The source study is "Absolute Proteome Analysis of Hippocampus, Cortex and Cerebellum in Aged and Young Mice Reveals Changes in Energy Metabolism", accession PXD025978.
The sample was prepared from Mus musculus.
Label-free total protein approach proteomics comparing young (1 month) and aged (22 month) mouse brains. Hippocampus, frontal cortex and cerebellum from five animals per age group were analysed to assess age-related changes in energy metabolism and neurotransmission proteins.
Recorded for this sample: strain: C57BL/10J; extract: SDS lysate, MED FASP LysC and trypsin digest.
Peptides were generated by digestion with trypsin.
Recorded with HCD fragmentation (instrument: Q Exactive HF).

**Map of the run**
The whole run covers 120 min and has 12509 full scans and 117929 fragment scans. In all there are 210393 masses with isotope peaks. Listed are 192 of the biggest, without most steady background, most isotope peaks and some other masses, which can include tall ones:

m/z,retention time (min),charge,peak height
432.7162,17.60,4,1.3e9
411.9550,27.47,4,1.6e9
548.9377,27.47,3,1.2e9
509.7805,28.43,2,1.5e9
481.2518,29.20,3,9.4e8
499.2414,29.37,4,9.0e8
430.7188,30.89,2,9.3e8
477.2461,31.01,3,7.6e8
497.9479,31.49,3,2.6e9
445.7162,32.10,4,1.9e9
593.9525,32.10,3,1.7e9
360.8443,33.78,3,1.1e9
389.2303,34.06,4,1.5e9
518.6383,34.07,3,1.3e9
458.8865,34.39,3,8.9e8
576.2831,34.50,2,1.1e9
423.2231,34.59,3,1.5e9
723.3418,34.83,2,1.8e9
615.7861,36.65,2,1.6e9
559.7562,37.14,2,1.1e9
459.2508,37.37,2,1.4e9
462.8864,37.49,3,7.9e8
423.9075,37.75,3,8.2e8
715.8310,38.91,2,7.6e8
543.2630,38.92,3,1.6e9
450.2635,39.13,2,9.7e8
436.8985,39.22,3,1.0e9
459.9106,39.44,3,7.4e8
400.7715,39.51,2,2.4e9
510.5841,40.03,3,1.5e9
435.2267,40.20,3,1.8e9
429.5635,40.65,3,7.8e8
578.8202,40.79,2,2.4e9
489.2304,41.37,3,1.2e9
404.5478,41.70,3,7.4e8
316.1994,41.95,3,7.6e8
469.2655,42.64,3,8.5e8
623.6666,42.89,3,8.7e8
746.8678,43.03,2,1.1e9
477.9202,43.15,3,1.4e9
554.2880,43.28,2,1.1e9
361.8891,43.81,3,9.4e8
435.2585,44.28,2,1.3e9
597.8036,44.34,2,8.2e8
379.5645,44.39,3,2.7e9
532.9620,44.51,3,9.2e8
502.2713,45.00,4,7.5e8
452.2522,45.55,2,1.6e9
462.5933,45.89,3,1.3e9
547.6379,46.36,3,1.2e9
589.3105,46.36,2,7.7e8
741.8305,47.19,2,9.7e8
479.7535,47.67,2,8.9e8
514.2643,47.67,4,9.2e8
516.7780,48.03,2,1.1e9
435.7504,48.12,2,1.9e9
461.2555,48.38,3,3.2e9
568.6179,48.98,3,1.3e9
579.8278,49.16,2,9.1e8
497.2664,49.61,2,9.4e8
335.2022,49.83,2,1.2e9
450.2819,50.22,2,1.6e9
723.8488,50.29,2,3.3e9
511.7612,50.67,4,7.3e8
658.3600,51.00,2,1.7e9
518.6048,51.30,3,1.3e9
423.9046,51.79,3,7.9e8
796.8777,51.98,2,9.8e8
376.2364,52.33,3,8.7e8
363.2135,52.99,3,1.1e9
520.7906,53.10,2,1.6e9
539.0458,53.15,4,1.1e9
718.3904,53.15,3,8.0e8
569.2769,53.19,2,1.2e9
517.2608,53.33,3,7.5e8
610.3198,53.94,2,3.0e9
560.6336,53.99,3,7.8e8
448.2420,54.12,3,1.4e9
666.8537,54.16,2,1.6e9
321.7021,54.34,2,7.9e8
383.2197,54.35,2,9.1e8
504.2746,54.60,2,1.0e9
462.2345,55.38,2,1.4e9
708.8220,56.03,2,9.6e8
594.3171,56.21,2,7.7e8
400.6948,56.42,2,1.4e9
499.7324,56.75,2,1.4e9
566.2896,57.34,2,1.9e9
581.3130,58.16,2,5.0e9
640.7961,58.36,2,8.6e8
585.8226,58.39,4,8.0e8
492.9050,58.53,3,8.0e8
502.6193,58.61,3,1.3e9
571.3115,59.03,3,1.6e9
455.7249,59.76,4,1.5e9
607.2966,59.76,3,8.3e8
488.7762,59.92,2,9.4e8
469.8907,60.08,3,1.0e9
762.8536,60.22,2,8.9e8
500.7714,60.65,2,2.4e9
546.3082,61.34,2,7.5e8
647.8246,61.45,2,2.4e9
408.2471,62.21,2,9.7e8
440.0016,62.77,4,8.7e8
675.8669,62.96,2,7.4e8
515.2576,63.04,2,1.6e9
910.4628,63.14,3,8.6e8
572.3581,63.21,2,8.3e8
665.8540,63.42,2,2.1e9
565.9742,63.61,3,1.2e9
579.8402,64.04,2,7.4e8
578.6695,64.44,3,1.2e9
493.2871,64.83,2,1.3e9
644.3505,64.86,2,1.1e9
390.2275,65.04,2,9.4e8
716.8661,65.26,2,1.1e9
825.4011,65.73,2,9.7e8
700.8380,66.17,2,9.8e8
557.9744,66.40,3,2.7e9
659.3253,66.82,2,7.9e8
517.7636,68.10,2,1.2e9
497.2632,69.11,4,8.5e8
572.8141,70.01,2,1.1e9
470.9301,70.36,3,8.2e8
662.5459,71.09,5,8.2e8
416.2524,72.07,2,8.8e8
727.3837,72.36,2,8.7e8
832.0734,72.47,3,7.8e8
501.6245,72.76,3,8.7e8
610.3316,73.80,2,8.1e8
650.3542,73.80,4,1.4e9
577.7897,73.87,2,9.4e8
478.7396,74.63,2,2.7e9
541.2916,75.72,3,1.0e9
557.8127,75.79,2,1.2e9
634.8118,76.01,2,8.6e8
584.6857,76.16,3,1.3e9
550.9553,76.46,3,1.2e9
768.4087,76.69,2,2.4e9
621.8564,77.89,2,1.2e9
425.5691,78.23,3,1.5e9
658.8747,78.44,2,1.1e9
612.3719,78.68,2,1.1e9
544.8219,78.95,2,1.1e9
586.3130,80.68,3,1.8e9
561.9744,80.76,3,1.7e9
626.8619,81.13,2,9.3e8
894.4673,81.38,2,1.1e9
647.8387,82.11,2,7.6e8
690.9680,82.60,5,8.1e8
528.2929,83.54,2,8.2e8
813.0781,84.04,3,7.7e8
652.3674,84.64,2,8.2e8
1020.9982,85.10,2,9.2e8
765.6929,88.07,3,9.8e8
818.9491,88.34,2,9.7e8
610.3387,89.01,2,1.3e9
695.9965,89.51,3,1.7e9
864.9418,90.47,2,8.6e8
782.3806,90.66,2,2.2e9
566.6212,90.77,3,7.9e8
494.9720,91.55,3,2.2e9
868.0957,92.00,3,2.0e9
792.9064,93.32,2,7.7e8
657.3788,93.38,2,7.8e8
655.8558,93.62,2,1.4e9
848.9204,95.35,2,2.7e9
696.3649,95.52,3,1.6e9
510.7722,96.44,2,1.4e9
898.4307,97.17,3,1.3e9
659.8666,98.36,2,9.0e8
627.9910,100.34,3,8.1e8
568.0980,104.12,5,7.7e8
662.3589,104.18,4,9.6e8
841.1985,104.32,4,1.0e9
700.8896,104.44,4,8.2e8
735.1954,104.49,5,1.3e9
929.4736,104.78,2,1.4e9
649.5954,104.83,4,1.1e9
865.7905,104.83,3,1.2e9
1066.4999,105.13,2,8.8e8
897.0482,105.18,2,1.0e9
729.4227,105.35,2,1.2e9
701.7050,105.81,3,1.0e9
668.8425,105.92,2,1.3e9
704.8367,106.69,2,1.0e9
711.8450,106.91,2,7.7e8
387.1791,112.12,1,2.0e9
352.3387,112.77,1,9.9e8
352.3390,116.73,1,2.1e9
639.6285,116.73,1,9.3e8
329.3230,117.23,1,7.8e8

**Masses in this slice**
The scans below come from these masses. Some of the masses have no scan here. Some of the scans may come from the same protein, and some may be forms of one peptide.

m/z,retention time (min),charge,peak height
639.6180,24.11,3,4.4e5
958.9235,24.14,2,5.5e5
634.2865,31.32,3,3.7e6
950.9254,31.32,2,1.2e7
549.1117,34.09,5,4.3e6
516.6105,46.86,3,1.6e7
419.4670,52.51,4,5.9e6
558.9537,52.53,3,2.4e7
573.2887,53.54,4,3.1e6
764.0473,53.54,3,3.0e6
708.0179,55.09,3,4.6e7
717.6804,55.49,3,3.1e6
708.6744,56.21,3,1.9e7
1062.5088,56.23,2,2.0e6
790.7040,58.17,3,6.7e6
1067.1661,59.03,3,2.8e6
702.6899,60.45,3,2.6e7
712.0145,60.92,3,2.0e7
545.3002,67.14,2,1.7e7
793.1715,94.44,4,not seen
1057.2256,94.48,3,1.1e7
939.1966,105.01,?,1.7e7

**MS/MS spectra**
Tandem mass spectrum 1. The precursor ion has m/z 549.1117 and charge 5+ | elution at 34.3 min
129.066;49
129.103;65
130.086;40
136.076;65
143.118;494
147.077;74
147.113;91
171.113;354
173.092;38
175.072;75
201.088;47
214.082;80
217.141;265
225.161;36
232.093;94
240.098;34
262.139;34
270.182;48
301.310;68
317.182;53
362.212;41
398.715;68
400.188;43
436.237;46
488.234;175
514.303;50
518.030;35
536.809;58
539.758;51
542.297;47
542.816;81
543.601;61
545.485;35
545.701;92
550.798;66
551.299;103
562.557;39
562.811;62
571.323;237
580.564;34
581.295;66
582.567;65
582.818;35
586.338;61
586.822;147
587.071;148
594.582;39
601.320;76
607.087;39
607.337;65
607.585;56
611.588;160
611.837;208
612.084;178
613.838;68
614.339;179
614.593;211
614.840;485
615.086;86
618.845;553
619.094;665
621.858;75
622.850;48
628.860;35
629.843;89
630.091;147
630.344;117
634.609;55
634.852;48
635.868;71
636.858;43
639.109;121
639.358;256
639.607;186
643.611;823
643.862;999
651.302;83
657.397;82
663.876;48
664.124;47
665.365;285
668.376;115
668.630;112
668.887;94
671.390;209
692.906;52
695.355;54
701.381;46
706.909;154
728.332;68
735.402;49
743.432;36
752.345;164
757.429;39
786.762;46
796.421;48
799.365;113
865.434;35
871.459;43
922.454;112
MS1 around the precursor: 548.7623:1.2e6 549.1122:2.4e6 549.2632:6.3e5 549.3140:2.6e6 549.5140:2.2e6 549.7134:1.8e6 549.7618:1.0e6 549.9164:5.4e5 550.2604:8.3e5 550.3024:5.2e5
ID: AVVPPARPRPTQAATSGGPERTALGRK (90%)
From: Capping protein inhibiting regulator of actin like (Cracdl, E9Q3M9)
Interpreted peaks: y1+ (147.113), y9++ (514.303), y10++ (542.816), y10+++ (362.212), y11++ (571.323), y12++ (614.840), y13++ (665.365), b2+ (171.113), b3+ (270.182), b12++ (635.868), b13++ (671.390), b14++ (706.909), b15++ (757.429), y1-H2O+ (129.103), y1-NH3+ (130.086), y11-NH3++ (562.811), a2+ (143.118), precursor-NH3^5 (545.701), int(PERTAL) (668.376)

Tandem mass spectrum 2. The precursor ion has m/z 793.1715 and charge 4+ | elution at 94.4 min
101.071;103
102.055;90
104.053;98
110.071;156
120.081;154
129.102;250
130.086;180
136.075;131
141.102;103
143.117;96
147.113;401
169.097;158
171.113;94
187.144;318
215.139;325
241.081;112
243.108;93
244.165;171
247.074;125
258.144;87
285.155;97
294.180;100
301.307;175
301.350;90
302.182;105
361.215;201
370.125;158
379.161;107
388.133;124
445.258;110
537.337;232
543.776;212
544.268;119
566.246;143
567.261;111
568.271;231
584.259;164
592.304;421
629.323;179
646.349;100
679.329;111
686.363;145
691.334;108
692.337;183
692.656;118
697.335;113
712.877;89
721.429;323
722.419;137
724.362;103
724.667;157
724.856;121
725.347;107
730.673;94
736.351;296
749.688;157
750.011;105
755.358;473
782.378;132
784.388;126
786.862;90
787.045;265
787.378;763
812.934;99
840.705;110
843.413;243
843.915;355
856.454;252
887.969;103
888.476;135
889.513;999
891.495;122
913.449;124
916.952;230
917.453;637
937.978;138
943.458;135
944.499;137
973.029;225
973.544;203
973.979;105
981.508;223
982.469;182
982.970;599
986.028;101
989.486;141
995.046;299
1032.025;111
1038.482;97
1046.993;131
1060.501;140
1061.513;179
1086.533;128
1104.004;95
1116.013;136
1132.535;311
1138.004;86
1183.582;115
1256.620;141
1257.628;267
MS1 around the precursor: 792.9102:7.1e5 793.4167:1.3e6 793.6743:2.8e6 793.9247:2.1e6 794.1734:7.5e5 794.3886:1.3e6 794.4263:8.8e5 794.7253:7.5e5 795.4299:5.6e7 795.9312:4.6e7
ID: EEELTLVVVPRPEGVGTESSTAPAPSPPVPK (60%)
From: Capping protein inhibiting regulator of actin like (Cracdl, E9Q3M9), if the peptide is right
Interpreted peaks: y1+ (147.113), y2+ (244.165), y5+ (537.337), y7+ (721.429), y7++ (361.215), y9+ (889.513), y9++ (445.258), b3+ (388.133), y1-H2O+ (129.102), y1-NH3+ (130.086), b2-H2O+ (241.081), b3-H2O+ (370.125), b5-H2O+ (584.259), b6-H2O+ (697.335), a1+ (102.055)

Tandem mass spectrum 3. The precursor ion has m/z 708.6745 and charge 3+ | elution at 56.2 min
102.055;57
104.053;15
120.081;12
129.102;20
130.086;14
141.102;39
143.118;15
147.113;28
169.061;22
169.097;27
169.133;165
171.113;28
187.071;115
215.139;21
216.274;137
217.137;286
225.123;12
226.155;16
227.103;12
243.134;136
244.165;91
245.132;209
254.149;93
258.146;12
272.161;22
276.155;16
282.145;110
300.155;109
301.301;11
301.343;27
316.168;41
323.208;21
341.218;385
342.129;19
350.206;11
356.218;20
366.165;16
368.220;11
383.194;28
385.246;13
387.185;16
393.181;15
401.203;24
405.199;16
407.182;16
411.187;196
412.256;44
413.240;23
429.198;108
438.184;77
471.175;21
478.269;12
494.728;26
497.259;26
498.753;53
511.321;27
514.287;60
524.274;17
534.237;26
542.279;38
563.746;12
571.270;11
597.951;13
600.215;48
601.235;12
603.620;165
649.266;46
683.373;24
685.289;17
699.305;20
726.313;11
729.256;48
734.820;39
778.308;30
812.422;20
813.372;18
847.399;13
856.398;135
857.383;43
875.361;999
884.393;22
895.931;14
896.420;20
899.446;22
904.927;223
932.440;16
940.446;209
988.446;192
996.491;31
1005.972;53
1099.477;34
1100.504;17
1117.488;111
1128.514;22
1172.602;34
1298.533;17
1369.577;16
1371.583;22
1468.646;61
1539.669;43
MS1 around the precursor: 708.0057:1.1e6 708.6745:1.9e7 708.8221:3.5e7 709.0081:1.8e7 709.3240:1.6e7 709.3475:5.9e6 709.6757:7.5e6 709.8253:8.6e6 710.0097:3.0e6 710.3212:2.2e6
ID: IMAPPERDMSPSEGDVAPPK (99%)
From: Capping protein inhibiting regulator of actin like (Cracdl, E9Q3M9)
Interpreted peaks: y1+ (147.113), y2+ (244.165), y3+ (341.218), y3++ (171.113), y4+ (412.256), y5+ (511.321), y7+ (683.373), y8+ (812.422), y9+ (899.446), y10+ (996.491), y10++ (498.753), y16++ (856.398), y17++ (904.927), y17+++ (603.620), y18++ (940.446), y19++ (1005.972), b2+ (245.132), b3+ (316.168), b10+ (1128.514), y1-H2O+ (129.102), y1-NH3+ (130.086), y2-H2O+ (226.155), y3-H2O+ (323.208), y16-H2O++ (847.399), y17-NH3++ (896.420), a2+ (217.137), int(DVAP) (383.194), immonium E (102.055), immonium M (104.053)
Probably co-isolated: EGLELPEDEEEK (2+), giving b2+ (187.071), y2+ (276.155), b3+ (300.155), y3+ (405.199), b4+ (429.198), y4+ (534.237), b5+ (542.279), y5+ (649.266), y6+ (778.308), y7+ (875.361), y8+ (988.446), y9+ (1117.488)

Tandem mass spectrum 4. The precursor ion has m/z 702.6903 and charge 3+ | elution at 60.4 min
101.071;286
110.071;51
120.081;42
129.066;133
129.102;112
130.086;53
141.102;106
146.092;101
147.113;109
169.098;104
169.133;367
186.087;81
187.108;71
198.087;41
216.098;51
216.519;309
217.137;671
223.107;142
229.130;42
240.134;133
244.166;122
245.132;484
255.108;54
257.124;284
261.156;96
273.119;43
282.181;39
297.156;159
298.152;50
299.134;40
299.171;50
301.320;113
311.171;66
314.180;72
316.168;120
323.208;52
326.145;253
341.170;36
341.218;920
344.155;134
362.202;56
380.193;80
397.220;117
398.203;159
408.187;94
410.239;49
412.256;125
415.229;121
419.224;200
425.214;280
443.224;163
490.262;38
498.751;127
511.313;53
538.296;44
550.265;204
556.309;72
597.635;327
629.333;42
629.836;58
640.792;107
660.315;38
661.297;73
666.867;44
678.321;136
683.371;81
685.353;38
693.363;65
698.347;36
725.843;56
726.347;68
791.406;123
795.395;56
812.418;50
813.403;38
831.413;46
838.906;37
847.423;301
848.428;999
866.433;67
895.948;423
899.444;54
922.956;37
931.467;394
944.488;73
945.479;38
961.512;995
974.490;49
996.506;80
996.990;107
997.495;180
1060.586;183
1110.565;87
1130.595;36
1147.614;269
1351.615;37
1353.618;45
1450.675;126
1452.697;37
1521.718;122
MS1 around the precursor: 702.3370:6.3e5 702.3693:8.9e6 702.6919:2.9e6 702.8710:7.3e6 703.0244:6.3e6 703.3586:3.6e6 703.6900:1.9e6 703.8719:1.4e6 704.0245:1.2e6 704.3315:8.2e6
ID: IMAPPERDLSPSEGDVAPPK (99%)
From: Capping protein inhibiting regulator of actin like (Cracdl, E9Q3M9)
Interpreted peaks: y1+ (147.113), y2+ (244.166), y3+ (341.218), y4+ (412.256), y7+ (683.371), y8+ (812.418), y9+ (899.444), y10+ (996.506), y10++ (498.751), y16++ (847.423), y17++ (895.948), y17+++ (597.635), y18++ (931.467), y19++ (996.990), b2+ (245.132), b3+ (316.168), b10+ (1110.565), y1-H2O+ (129.102), y1-NH3+ (130.086), y3-H2O+ (323.208), y8-NH3+ (795.395), y8-NH3++ (398.203), b16-H2O++ (838.906), b18-H2O++ (922.956), a2+ (217.137), int(PERDLS) (698.347), y19++ isotope (997.495)
Probably co-isolated: AGQSVIGLQMGTNK (2+), giving b2+ (129.066), b3+ (257.124), y2+ (261.156), b4+ (344.155), y3+ (362.202), y4+ (419.224), b5+ (443.224), y5+ (550.265), b6+ (556.309), y6+ (678.321), y7+ (791.406), y8+ (848.428), y9+ (961.512), y10+ (1060.586), y11+ (1147.614)

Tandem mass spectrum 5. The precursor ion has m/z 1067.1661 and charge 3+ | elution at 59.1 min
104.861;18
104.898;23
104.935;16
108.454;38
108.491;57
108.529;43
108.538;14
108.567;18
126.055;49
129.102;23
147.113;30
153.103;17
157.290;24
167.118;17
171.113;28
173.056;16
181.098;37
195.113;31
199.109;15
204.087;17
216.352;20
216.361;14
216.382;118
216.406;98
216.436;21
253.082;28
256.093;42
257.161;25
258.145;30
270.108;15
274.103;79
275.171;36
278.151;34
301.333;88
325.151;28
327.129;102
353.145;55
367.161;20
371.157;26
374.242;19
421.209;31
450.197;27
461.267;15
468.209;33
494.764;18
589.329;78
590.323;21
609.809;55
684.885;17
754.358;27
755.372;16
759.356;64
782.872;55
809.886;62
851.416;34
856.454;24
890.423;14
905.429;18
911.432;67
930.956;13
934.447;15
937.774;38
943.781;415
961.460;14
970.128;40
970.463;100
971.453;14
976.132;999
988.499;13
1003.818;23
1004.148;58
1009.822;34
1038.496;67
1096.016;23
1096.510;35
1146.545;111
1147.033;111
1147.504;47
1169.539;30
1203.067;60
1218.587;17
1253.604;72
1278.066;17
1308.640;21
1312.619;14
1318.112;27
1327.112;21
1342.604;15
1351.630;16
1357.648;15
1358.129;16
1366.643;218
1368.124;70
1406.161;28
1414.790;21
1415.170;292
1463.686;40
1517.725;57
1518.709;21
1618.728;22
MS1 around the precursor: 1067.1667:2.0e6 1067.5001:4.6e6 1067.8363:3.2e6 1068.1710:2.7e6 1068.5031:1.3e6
ID: GDTPPPETITDTNLETPSDTERQDQSVQK (99%)
From: Capping protein inhibiting regulator of actin like (Cracdl, E9Q3M9)
Interpreted peaks: y1+ (147.113), y2+ (275.171), y3+ (374.242), y4+ (461.267), y5+ (589.329), y8+ (988.499), y8++ (494.764), y10+ (1218.587), y10++ (609.809), y13+ (1517.725), y13++ (759.356), y14++ (809.886), y16++ (930.956), y18++ (1038.496), y19++ (1096.016), y20++ (1146.545), y21++ (1203.067), y22++ (1253.604), y23++ (1318.112), y24++ (1366.643), y25++ (1415.170), y26++ (1463.686), y26+++ (976.132), y27+++ (1009.822), b2+ (173.056), b3+ (274.103), b4+ (371.157), b5+ (468.209), y1-H2O+ (129.102), y2-H2O+ (257.161), y2-NH3+ (258.145), y24-H2O++ (1357.648), y24-NH3++ (1358.129), y25-H2O++ (1406.161), b3-H2O+ (256.093), b4-H2O+ (353.145), b5-H2O+ (450.197), b9-H2O+ (890.423), b28-NH3++ (1518.709), int(PPPE) (421.209), y19++ isotope (1096.510)

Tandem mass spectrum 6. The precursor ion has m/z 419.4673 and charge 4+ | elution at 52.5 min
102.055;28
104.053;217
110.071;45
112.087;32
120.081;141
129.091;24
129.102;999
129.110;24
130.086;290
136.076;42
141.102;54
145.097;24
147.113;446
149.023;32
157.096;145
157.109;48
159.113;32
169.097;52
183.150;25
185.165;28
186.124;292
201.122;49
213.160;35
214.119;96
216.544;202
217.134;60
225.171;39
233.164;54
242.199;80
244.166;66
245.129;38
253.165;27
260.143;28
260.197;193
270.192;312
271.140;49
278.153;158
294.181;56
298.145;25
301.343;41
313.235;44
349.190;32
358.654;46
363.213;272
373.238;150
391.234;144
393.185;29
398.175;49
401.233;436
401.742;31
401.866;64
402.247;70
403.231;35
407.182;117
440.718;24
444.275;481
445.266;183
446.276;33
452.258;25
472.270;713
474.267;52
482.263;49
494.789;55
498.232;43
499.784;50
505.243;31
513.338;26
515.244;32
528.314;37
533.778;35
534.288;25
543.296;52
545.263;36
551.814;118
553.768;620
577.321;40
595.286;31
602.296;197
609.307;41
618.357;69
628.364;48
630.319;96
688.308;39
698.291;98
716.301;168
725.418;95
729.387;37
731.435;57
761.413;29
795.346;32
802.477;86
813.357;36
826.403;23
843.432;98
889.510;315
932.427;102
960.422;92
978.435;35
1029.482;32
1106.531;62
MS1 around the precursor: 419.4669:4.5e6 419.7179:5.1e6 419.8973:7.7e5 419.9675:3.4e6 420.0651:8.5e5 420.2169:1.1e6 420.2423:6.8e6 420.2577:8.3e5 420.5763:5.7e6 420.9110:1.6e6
ID: RIMAPPERDMSPFK (99%)
From: Capping protein inhibiting regulator of actin like (Cracdl, E9Q3M9)
Interpreted peaks: y1+ (147.113), y2+ (294.181), y3+ (391.234), y5+ (609.307), y7++ (440.718), y8++ (505.243), y9+ (1106.531), y9++ (553.768), y10++ (602.296), y10+++ (401.866), b2+ (270.192), b3+ (401.233), b3++ (201.122), b4+ (472.270), b9++ (533.778), y1-H2O+ (129.102), y1-NH3+ (130.086), b2-NH3+ (253.165), a2+ (242.199), a3+ (373.238), a4+ (444.275), int(PERD) (498.232), int(PPERD) (595.286), int(PERDMS) (716.301), immonium E (102.055), immonium M (104.053), immonium R-NH3 (112.087), immonium F (120.081)
Probably co-isolated: GVNVSALSRDIK (3+), giving b2+ (157.096), y2+ (260.197), b3+ (271.140), y5+ (618.357), y7+ (802.477), y8+ (889.510)

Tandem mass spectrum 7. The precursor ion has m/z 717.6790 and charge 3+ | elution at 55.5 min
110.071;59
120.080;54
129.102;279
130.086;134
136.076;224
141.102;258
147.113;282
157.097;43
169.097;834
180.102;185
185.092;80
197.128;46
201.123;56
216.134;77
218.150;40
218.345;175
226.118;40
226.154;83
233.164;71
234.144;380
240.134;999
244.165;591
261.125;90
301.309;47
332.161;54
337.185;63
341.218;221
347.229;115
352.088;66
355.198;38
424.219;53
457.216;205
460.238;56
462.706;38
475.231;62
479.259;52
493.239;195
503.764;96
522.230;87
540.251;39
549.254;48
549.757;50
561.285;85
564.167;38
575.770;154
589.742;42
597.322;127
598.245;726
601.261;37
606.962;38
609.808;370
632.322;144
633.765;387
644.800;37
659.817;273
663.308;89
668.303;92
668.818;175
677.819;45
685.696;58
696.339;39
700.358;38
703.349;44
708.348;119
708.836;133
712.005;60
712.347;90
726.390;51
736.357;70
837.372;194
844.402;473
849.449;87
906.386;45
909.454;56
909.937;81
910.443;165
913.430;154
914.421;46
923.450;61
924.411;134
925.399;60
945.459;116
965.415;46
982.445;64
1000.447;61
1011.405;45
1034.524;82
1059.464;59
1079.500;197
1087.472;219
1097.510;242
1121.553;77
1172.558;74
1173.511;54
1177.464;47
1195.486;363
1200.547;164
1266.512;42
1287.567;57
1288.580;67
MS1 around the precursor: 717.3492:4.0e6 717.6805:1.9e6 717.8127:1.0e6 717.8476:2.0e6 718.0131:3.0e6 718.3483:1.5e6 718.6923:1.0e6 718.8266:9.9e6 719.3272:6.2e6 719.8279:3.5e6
ID: IM[+15.9949]APPERDMSPPEGDVAPPK picked at isotope +1 (55%)
From: Capping protein inhibiting regulator of actin like (Cracdl, E9Q3M9), if the peptide is right
Interpreted peaks: y1+ (147.113), y2+ (244.165), y3+ (341.218), y9+ (909.454), y10++ (503.764), y17++ (909.937), y17+++ (606.962), y18++ (945.459), b2+ (261.125), b3+ (332.161), y1-H2O+ (129.102), y1-NH3+ (130.086), y2-H2O+ (226.154), b2-CH4SO+ (197.128), y17++ isotope (910.443)

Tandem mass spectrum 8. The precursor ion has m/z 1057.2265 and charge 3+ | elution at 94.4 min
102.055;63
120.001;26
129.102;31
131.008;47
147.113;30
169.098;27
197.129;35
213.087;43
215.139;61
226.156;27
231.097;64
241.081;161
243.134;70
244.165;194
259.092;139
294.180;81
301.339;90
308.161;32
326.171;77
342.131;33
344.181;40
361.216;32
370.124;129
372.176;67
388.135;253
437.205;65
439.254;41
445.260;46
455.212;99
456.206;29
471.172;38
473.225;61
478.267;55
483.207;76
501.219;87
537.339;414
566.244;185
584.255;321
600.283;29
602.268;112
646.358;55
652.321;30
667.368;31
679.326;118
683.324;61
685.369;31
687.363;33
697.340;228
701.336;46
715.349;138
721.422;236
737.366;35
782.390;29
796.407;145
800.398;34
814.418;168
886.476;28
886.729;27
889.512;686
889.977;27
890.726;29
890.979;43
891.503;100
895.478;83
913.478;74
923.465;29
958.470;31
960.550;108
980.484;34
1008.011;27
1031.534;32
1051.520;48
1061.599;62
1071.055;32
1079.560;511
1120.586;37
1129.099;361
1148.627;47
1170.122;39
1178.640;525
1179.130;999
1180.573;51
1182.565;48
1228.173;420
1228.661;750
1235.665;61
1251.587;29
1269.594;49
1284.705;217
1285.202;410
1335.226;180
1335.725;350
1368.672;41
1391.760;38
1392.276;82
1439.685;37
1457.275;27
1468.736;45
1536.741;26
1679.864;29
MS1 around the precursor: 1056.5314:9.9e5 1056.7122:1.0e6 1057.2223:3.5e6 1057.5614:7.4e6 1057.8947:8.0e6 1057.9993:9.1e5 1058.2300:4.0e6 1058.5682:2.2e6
ID: EEELTLVVVPRPEGVGTESSTAPAPSPPVPK (99%)
From: Capping protein inhibiting regulator of actin like (Cracdl, E9Q3M9)
Interpreted peaks: y1+ (147.113), y2+ (244.165), y5+ (537.339), y7+ (721.422), y7++ (361.216), y9+ (889.512), y9++ (445.260), y10+ (960.550), y11+ (1061.599), y12+ (1148.627), y13+ (1235.665), y22++ (1079.560), y23++ (1129.099), y24++ (1178.640), y25++ (1228.173), y26++ (1284.705), y27++ (1335.226), y28++ (1391.760), b2+ (259.092), b3+ (388.135), b4+ (501.219), b5+ (602.268), b6+ (715.349), b7+ (814.418), b8+ (913.478), y1-H2O+ (129.102), y2-H2O+ (226.156), y22-NH3++ (1071.055), y23-NH3++ (1120.586), y24-NH3++ (1170.122), b2-H2O+ (241.081), b3-H2O+ (370.124), b4-H2O+ (483.207), b5-H2O+ (584.255), b6-H2O+ (697.340), b7-H2O+ (796.407), b8-H2O+ (895.478), a1+ (102.055), a2+ (231.097), a4+ (473.225), int(AP) (169.098), int(VP) (197.129), int(LT) (215.139), int(EL) (243.134), int(PPV) (294.180), int(ELT-H2O) (326.171), int(ELT) (344.181), int(EEL) (372.176), int(PSPPV) (478.267), y26++ isotope (1285.202), y27++ isotope (1335.725)

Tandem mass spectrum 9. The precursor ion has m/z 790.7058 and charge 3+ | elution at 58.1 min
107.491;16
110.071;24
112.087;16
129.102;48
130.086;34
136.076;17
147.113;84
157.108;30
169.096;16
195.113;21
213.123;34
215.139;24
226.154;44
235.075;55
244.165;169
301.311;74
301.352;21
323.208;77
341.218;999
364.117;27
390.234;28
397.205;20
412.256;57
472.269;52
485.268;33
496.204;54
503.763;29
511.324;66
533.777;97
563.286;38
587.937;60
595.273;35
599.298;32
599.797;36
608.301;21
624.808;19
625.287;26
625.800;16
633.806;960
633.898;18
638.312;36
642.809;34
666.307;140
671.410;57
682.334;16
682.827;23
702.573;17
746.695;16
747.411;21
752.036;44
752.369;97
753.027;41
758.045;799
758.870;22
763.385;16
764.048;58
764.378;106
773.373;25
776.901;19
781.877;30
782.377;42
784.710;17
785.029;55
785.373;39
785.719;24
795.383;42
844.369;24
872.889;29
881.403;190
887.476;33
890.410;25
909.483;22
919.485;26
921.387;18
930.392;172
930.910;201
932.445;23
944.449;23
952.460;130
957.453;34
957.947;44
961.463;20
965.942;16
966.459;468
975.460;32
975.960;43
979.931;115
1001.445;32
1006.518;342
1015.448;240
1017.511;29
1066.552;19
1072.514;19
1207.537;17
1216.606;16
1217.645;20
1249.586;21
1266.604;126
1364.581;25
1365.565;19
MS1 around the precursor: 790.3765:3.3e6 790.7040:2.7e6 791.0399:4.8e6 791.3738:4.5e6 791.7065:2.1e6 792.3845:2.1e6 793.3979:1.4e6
ID: RIMAPPERDMS[+79.9663]PPEGDVAPPK (98%)
From: Capping protein inhibiting regulator of actin like (Cracdl, E9Q3M9)
Interpreted peaks: y1+ (147.113), y2+ (244.165), y3+ (341.218), y4+ (412.256), y5+ (511.324), y10+ (1006.518), y10++ (503.763), b4+ (472.269), b9+ (1066.552), b9++ (533.777), b10++ (599.298), b11+ (1364.581), b14++ (844.369), b15++ (872.889), b16++ (930.392), b17++ (979.931), b18++ (1015.448), y1-H2O+ (129.102), y1-NH3+ (130.086), y2-H2O+ (226.154), y3-H2O+ (323.208), y8-NH3+ (795.383), b11-H3PO4+ (1266.604), b11-H3PO4++ (633.806), b12-H3PO4++ (682.334), b16-H3PO4++ (881.403), b16-H2O++ (921.387), b18-H3PO4++ (966.459), precursor-H3PO4+++ (758.045), precursor-NH3+++ (785.029), int(AP) (169.096), int(PP) (195.113), int(PPEGD) (496.204), int(PPEGDV) (595.273), immonium R-NH3 (112.087), b10++ isotope (599.797)

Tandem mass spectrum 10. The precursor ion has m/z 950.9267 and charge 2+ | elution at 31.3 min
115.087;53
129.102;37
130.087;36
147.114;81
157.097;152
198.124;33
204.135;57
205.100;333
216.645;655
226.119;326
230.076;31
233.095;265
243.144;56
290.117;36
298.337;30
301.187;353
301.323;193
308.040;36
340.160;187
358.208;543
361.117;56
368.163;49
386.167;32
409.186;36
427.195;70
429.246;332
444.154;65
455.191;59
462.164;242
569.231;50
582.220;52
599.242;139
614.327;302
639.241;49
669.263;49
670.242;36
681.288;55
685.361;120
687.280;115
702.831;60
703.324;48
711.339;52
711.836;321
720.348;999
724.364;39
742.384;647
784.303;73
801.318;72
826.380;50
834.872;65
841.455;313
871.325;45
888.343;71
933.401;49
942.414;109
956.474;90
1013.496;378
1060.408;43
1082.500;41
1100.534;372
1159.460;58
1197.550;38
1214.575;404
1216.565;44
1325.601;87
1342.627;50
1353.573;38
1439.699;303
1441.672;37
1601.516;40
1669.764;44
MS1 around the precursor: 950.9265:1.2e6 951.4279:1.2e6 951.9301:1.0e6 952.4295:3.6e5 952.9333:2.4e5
ID: TMGGDPQNSGDVGAGQAGPGK (99%)
From: Capping protein inhibiting regulator of actin like (Cracdl, E9Q3M9)
Interpreted peaks: y1+ (147.114), y2+ (204.135), y3+ (301.187), y4+ (358.208), y5+ (429.246), y7+ (614.327), y8+ (685.361), y9+ (742.384), y10+ (841.455), y11+ (956.474), y12+ (1013.496), y13+ (1100.534), y14+ (1214.575), y15+ (1342.627), y16+ (1439.699), y16++ (720.348), y19++ (834.872), b2+ (233.095), b3+ (290.117), b5+ (462.164), b7+ (687.280), b8+ (801.318), b9+ (888.343), b11+ (1060.408), b12+ (1159.460), y1-H2O+ (129.102), y1-NH3+ (130.087), y14-NH3+ (1197.550), y15-NH3+ (1325.601), y16-H2O++ (711.339), y16-NH3++ (711.836), y19-NH3++ (826.380), b5-H2O+ (444.154), b7-H2O+ (669.263), b7-NH3+ (670.242), b8-NH3+ (784.303), b9-NH3+ (871.325), a2+ (205.100), precursor-NH3++ (942.414), int(VG) (157.097), int(PQ-CO) (198.124), int(PQ) (226.119), int(GGD) (230.076), int(PQN) (340.160), int(MGGD) (361.117), int(PQNS) (427.195), int(DPQN) (455.191), int(PQNSGD) (599.242)

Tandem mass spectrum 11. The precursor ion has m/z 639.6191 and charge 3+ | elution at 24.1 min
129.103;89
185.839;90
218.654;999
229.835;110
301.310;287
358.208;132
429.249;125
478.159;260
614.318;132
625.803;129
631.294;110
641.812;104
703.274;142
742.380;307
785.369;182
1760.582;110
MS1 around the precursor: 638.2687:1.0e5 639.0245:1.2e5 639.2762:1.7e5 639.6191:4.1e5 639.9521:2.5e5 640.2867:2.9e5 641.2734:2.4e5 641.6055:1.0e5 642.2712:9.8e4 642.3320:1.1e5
Compared with scan 10, this peptide measures about 16.00 Da heavier. Recurring here: that scan's y4+, y5+, y7+ and y9+. Moved by the same mass: that scan's b5+ to 478.159, b7+ to 703.274.
ID: TM[+15.9949]GGDPQNSGDVGAGQAGPGK (90%)
From: Capping protein inhibiting regulator of actin like (Cracdl, E9Q3M9)
Interpreted peaks: y4+ (358.208), y5+ (429.249), y7+ (614.318), y9+ (742.380), b5+ (478.159), b7+ (703.274), y1-H2O+ (129.103)

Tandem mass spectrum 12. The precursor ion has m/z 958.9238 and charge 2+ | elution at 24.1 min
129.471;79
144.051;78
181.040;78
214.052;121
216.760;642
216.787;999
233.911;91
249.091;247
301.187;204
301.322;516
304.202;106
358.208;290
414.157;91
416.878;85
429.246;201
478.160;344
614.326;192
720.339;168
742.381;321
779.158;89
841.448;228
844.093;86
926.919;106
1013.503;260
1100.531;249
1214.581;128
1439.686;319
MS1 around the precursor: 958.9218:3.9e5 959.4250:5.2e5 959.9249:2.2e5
The same neutral mass as scan 11, at another charge and at about the same time. Shared peaks include that scan's b5+, y4+, y5+, y7+ and y9+.
ID: TM[+15.9949]GGDPQNSGDVGAGQAGPGK (99%)
From: Capping protein inhibiting regulator of actin like (Cracdl, E9Q3M9)
Interpreted peaks: y3+ (301.187), y4+ (358.208), y5+ (429.246), y7+ (614.326), y9+ (742.381), y10+ (841.448), y12+ (1013.503), y13+ (1100.531), y14+ (1214.581), y16+ (1439.686), b2+ (249.091), b5+ (478.160), precursor-CH4SO++ (926.919)

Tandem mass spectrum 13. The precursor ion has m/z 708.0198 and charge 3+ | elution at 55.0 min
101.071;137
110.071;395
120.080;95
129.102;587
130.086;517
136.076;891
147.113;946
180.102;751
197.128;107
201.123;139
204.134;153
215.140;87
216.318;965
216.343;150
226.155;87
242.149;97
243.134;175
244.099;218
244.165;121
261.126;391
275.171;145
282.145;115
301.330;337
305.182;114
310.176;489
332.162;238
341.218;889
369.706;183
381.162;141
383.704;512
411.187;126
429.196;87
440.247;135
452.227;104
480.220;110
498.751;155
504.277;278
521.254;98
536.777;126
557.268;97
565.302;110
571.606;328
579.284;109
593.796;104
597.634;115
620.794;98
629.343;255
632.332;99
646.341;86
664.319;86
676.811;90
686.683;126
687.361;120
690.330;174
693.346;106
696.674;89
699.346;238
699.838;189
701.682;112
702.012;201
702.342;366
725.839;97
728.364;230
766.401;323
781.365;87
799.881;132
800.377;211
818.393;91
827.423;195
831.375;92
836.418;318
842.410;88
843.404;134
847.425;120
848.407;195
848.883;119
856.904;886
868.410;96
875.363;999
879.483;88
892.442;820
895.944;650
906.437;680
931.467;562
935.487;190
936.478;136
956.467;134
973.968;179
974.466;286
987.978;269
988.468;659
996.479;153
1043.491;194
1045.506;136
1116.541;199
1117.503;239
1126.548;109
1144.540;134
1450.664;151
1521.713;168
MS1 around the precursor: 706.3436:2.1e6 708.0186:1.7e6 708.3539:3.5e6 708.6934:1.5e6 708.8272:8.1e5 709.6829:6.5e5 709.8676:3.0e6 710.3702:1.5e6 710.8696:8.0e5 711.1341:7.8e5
Against scan 4, this peptide measures about 15.99 Da heavier. The peaks in common include that scan's y1+, y2+, y3+, y10++, y16++, y17++, y17+++ and y18++. Moved by the same mass: scan 4's b2+ to 261.126, b3+ to 332.162, b10+ to 1126.548.
ID: IM[+15.9949]APPERDLSPSEGDVAPPK (90%)
From: Capping protein inhibiting regulator of actin like (Cracdl, E9Q3M9)
Interpreted peaks: y1+ (147.113), y2+ (244.165), y3+ (341.218), y10++ (498.751), y16++ (847.425), y17++ (895.944), y17+++ (597.634), y18++ (931.467), b2+ (261.126), b3+ (332.162), b10+ (1126.548), b19++ (988.468), y1-H2O+ (129.102), y1-NH3+ (130.086), y2-H2O+ (226.155), y19-NH3++ (996.479), b2-CH4SO+ (197.128), precursor-CH4SO+++ (686.683), precursor-H2O+++ (702.012), precursor-NH3+++ (702.342)

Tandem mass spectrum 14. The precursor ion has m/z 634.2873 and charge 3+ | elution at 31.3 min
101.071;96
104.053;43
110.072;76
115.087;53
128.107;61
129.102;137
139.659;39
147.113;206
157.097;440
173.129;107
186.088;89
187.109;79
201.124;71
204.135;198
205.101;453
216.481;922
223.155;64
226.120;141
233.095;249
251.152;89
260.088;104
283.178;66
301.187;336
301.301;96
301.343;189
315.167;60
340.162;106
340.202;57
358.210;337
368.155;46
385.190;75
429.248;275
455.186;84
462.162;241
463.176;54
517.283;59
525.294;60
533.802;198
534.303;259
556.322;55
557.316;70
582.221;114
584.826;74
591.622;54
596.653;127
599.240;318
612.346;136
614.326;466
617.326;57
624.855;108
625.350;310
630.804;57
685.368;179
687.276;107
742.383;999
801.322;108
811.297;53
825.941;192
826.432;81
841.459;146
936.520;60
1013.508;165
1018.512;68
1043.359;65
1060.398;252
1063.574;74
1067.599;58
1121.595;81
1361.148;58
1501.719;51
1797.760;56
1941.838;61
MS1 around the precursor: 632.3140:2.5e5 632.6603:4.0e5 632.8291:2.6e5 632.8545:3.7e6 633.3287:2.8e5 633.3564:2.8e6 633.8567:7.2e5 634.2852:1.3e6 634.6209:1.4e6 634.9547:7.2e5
Same neutral mass as scan 10, in a different charge state and at about the same time. Shared peaks include that scan's y3+, y4+, y5+, y7+, y8+, y9+, y10+ and y12+.
ID: TMGGDPQNSGDVGAGQAGPGK (99%)
From: Capping protein inhibiting regulator of actin like (Cracdl, E9Q3M9)
Interpreted peaks: y1+ (147.113), y2+ (204.135), y3+ (301.187), y4+ (358.210), y5+ (429.248), y7+ (614.326), y8+ (685.368), y9+ (742.383), y10+ (841.459), y12+ (1013.508), b2+ (233.095), b5+ (462.162), b7+ (687.276), b8+ (801.322), b11+ (1060.398), y1-H2O+ (129.102), y2-NH3+ (187.109), y3-H2O+ (283.178), b11-NH3+ (1043.359), a2+ (205.101), int(VG) (157.097), int(GQ) (186.088), int(PQ) (226.120), int(SGD) (260.088), int(PQN) (340.162), int(DPQN) (455.186), int(PQNSGD) (599.240), immonium Q (101.071), immonium M (104.053)

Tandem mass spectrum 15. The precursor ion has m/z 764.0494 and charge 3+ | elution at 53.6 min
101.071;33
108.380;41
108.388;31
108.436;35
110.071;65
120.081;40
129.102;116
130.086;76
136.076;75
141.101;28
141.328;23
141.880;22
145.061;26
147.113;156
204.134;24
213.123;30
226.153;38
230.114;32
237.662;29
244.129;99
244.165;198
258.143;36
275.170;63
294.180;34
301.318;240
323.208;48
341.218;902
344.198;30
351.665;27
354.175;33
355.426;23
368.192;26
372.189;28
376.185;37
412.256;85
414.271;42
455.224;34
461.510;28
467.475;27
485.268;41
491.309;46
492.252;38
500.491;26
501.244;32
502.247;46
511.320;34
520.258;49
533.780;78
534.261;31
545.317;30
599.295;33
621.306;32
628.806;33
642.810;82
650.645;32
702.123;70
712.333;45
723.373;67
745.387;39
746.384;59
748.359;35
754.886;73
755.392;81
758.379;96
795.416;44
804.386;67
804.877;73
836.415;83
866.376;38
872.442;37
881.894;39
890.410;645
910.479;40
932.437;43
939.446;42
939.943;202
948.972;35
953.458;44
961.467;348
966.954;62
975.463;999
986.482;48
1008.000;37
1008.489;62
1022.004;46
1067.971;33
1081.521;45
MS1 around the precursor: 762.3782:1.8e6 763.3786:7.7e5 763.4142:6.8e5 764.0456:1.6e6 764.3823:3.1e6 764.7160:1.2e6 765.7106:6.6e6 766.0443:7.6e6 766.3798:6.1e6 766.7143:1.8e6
Relative to scan 9, the neutral mass is about 79.97 Da lighter. The peaks in common include that scan's b9++, b10++, y1+, y2+, y3+, y4+ and y5+. Moved by the same mass, divided by the ion's charge: scan 9's b14++ to 804.386, b16++ to 890.410, b17++ to 939.943, b18++ to 975.463.
ID: RIMAPPERDMSPPEGDVAPPK (99%)
From: Capping protein inhibiting regulator of actin like (Cracdl, E9Q3M9)
Interpreted peaks: y1+ (147.113), y2+ (244.165), y3+ (341.218), y4+ (412.256), y5+ (511.320), y14++ (748.359), b7+ (795.416), b9++ (533.780), b10++ (599.295), b11++ (642.810), b14++ (804.386), b16++ (890.410), b17++ (939.943), b18++ (975.463), y1-H2O+ (129.102), y1-NH3+ (130.086), y2-H2O+ (226.153), y3-H2O+ (323.208), b16-NH3++ (881.894), b18-NH3++ (966.954), precursor-NH3+++ (758.379)

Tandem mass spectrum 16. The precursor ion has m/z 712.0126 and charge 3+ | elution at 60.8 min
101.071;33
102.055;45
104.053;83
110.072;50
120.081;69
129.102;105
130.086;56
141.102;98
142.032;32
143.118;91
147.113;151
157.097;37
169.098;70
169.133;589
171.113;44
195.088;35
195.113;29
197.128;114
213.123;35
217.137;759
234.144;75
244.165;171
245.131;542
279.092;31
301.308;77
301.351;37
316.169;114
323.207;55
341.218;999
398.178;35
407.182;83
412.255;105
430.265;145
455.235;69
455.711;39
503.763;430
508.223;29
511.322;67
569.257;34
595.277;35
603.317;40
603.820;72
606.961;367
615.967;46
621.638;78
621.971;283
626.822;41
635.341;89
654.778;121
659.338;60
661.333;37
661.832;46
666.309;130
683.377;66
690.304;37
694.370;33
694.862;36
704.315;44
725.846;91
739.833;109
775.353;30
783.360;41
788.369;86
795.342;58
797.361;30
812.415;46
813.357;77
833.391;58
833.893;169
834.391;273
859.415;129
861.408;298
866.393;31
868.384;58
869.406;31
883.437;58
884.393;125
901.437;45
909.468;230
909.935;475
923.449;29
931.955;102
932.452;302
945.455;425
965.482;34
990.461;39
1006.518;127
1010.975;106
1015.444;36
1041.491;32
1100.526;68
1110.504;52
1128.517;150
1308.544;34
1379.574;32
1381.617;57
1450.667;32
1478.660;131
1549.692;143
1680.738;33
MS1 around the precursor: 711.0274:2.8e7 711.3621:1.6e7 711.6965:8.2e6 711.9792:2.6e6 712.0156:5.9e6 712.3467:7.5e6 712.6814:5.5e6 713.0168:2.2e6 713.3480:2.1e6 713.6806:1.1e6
Compared with scan 15, the neutral mass is about 156.11 Da lighter. Shared peaks include scan 15's y1+, y2+, y3+, y4+ and y5+.
ID: IMAPPERDMSPPEGDVAPPK (99%)
From: Capping protein inhibiting regulator of actin like (Cracdl, E9Q3M9)
Interpreted peaks: y1+ (147.113), y2+ (244.165), y3+ (341.218), y3++ (171.113), y4+ (412.255), y5+ (511.322), y7+ (683.377), y8+ (812.415), y9+ (909.468), y9++ (455.235), y10+ (1006.518), y10++ (503.763), y16++ (861.408), y17++ (909.935), y17+++ (606.961), y18++ (945.455), y19++ (1010.975), b2+ (245.131), b3+ (316.169), b9+ (1041.491), b10+ (1128.517), y1-H2O+ (129.102), y1-NH3+ (130.086), y3-H2O+ (323.207), b10-H2O+ (1110.504), a2+ (217.137), a10+ (1100.526), int(AP-CO) (141.102), int(AP) (169.098), int(PP) (195.113), int(PEGDVA) (569.257), immonium E (102.055), immonium M (104.053)
Probably co-isolated: AVSM[+15.9949]HEVNMEMAENDPVSK (3+), giving y2+ (234.144), y4+ (430.265), y6+ (659.338), y8+ (859.415), b8+ (884.393), y9+ (990.461)

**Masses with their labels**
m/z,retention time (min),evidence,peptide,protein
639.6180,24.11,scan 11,TM[+15.9949]GGDPQNSGDVGAGQAGPGK,Cracdl
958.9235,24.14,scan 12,TM[+15.9949]GGDPQNSGDVGAGQAGPGK,Cracdl
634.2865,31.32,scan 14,TMGGDPQNSGDVGAGQAGPGK,Cracdl
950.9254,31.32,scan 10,TMGGDPQNSGDVGAGQAGPGK,Cracdl
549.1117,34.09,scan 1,AVVPPARPRPTQAATSGGPERTALGRK,Cracdl
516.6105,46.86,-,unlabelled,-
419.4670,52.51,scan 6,RIMAPPERDMSPFK,Cracdl
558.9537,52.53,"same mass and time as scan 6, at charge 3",RIMAPPERDMSPFK,Cracdl
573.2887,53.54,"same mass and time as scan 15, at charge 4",RIMAPPERDMSPPEGDVAPPK,Cracdl
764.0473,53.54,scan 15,RIMAPPERDMSPPEGDVAPPK,Cracdl
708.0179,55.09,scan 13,IM[+15.9949]APPERDLSPSEGDVAPPK,Cracdl
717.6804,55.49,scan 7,IM[+15.9949]APPERDMSPPEGDVAPPK picked at isotope +1 (uncertain),"Cracdl, if the peptide is right"
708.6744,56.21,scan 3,IMAPPERDMSPSEGDVAPPK,Cracdl
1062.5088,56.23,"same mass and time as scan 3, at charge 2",IMAPPERDMSPSEGDVAPPK,Cracdl
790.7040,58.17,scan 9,RIMAPPERDMS[+79.9663]PPEGDVAPPK,Cracdl
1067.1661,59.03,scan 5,GDTPPPETITDTNLETPSDTERQDQSVQK,Cracdl
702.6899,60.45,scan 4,IMAPPERDLSPSEGDVAPPK,Cracdl
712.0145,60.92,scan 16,IMAPPERDMSPPEGDVAPPK,Cracdl
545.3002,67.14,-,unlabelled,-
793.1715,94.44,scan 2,EEELTLVVVPRPEGVGTESSTAPAPSPPVPK (uncertain),"Cracdl, if the peptide is right"
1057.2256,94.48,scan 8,EEELTLVVVPRPEGVGTESSTAPAPSPPVPK,Cracdl
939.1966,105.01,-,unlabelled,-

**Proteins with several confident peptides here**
- Scans 1, 3, 4, 5, 6, 8, 9, 10, 11, 12, 13, 14, 15 and 16: 9 peptides of Capping protein inhibiting regulator of actin like (Cracdl, E9Q3M9). These scans cover residues 497-517, 561-580, 603-636, 658-717, 747-773 and 846-866 of its 1175 residues. Scans 2 and 7 may belong here too.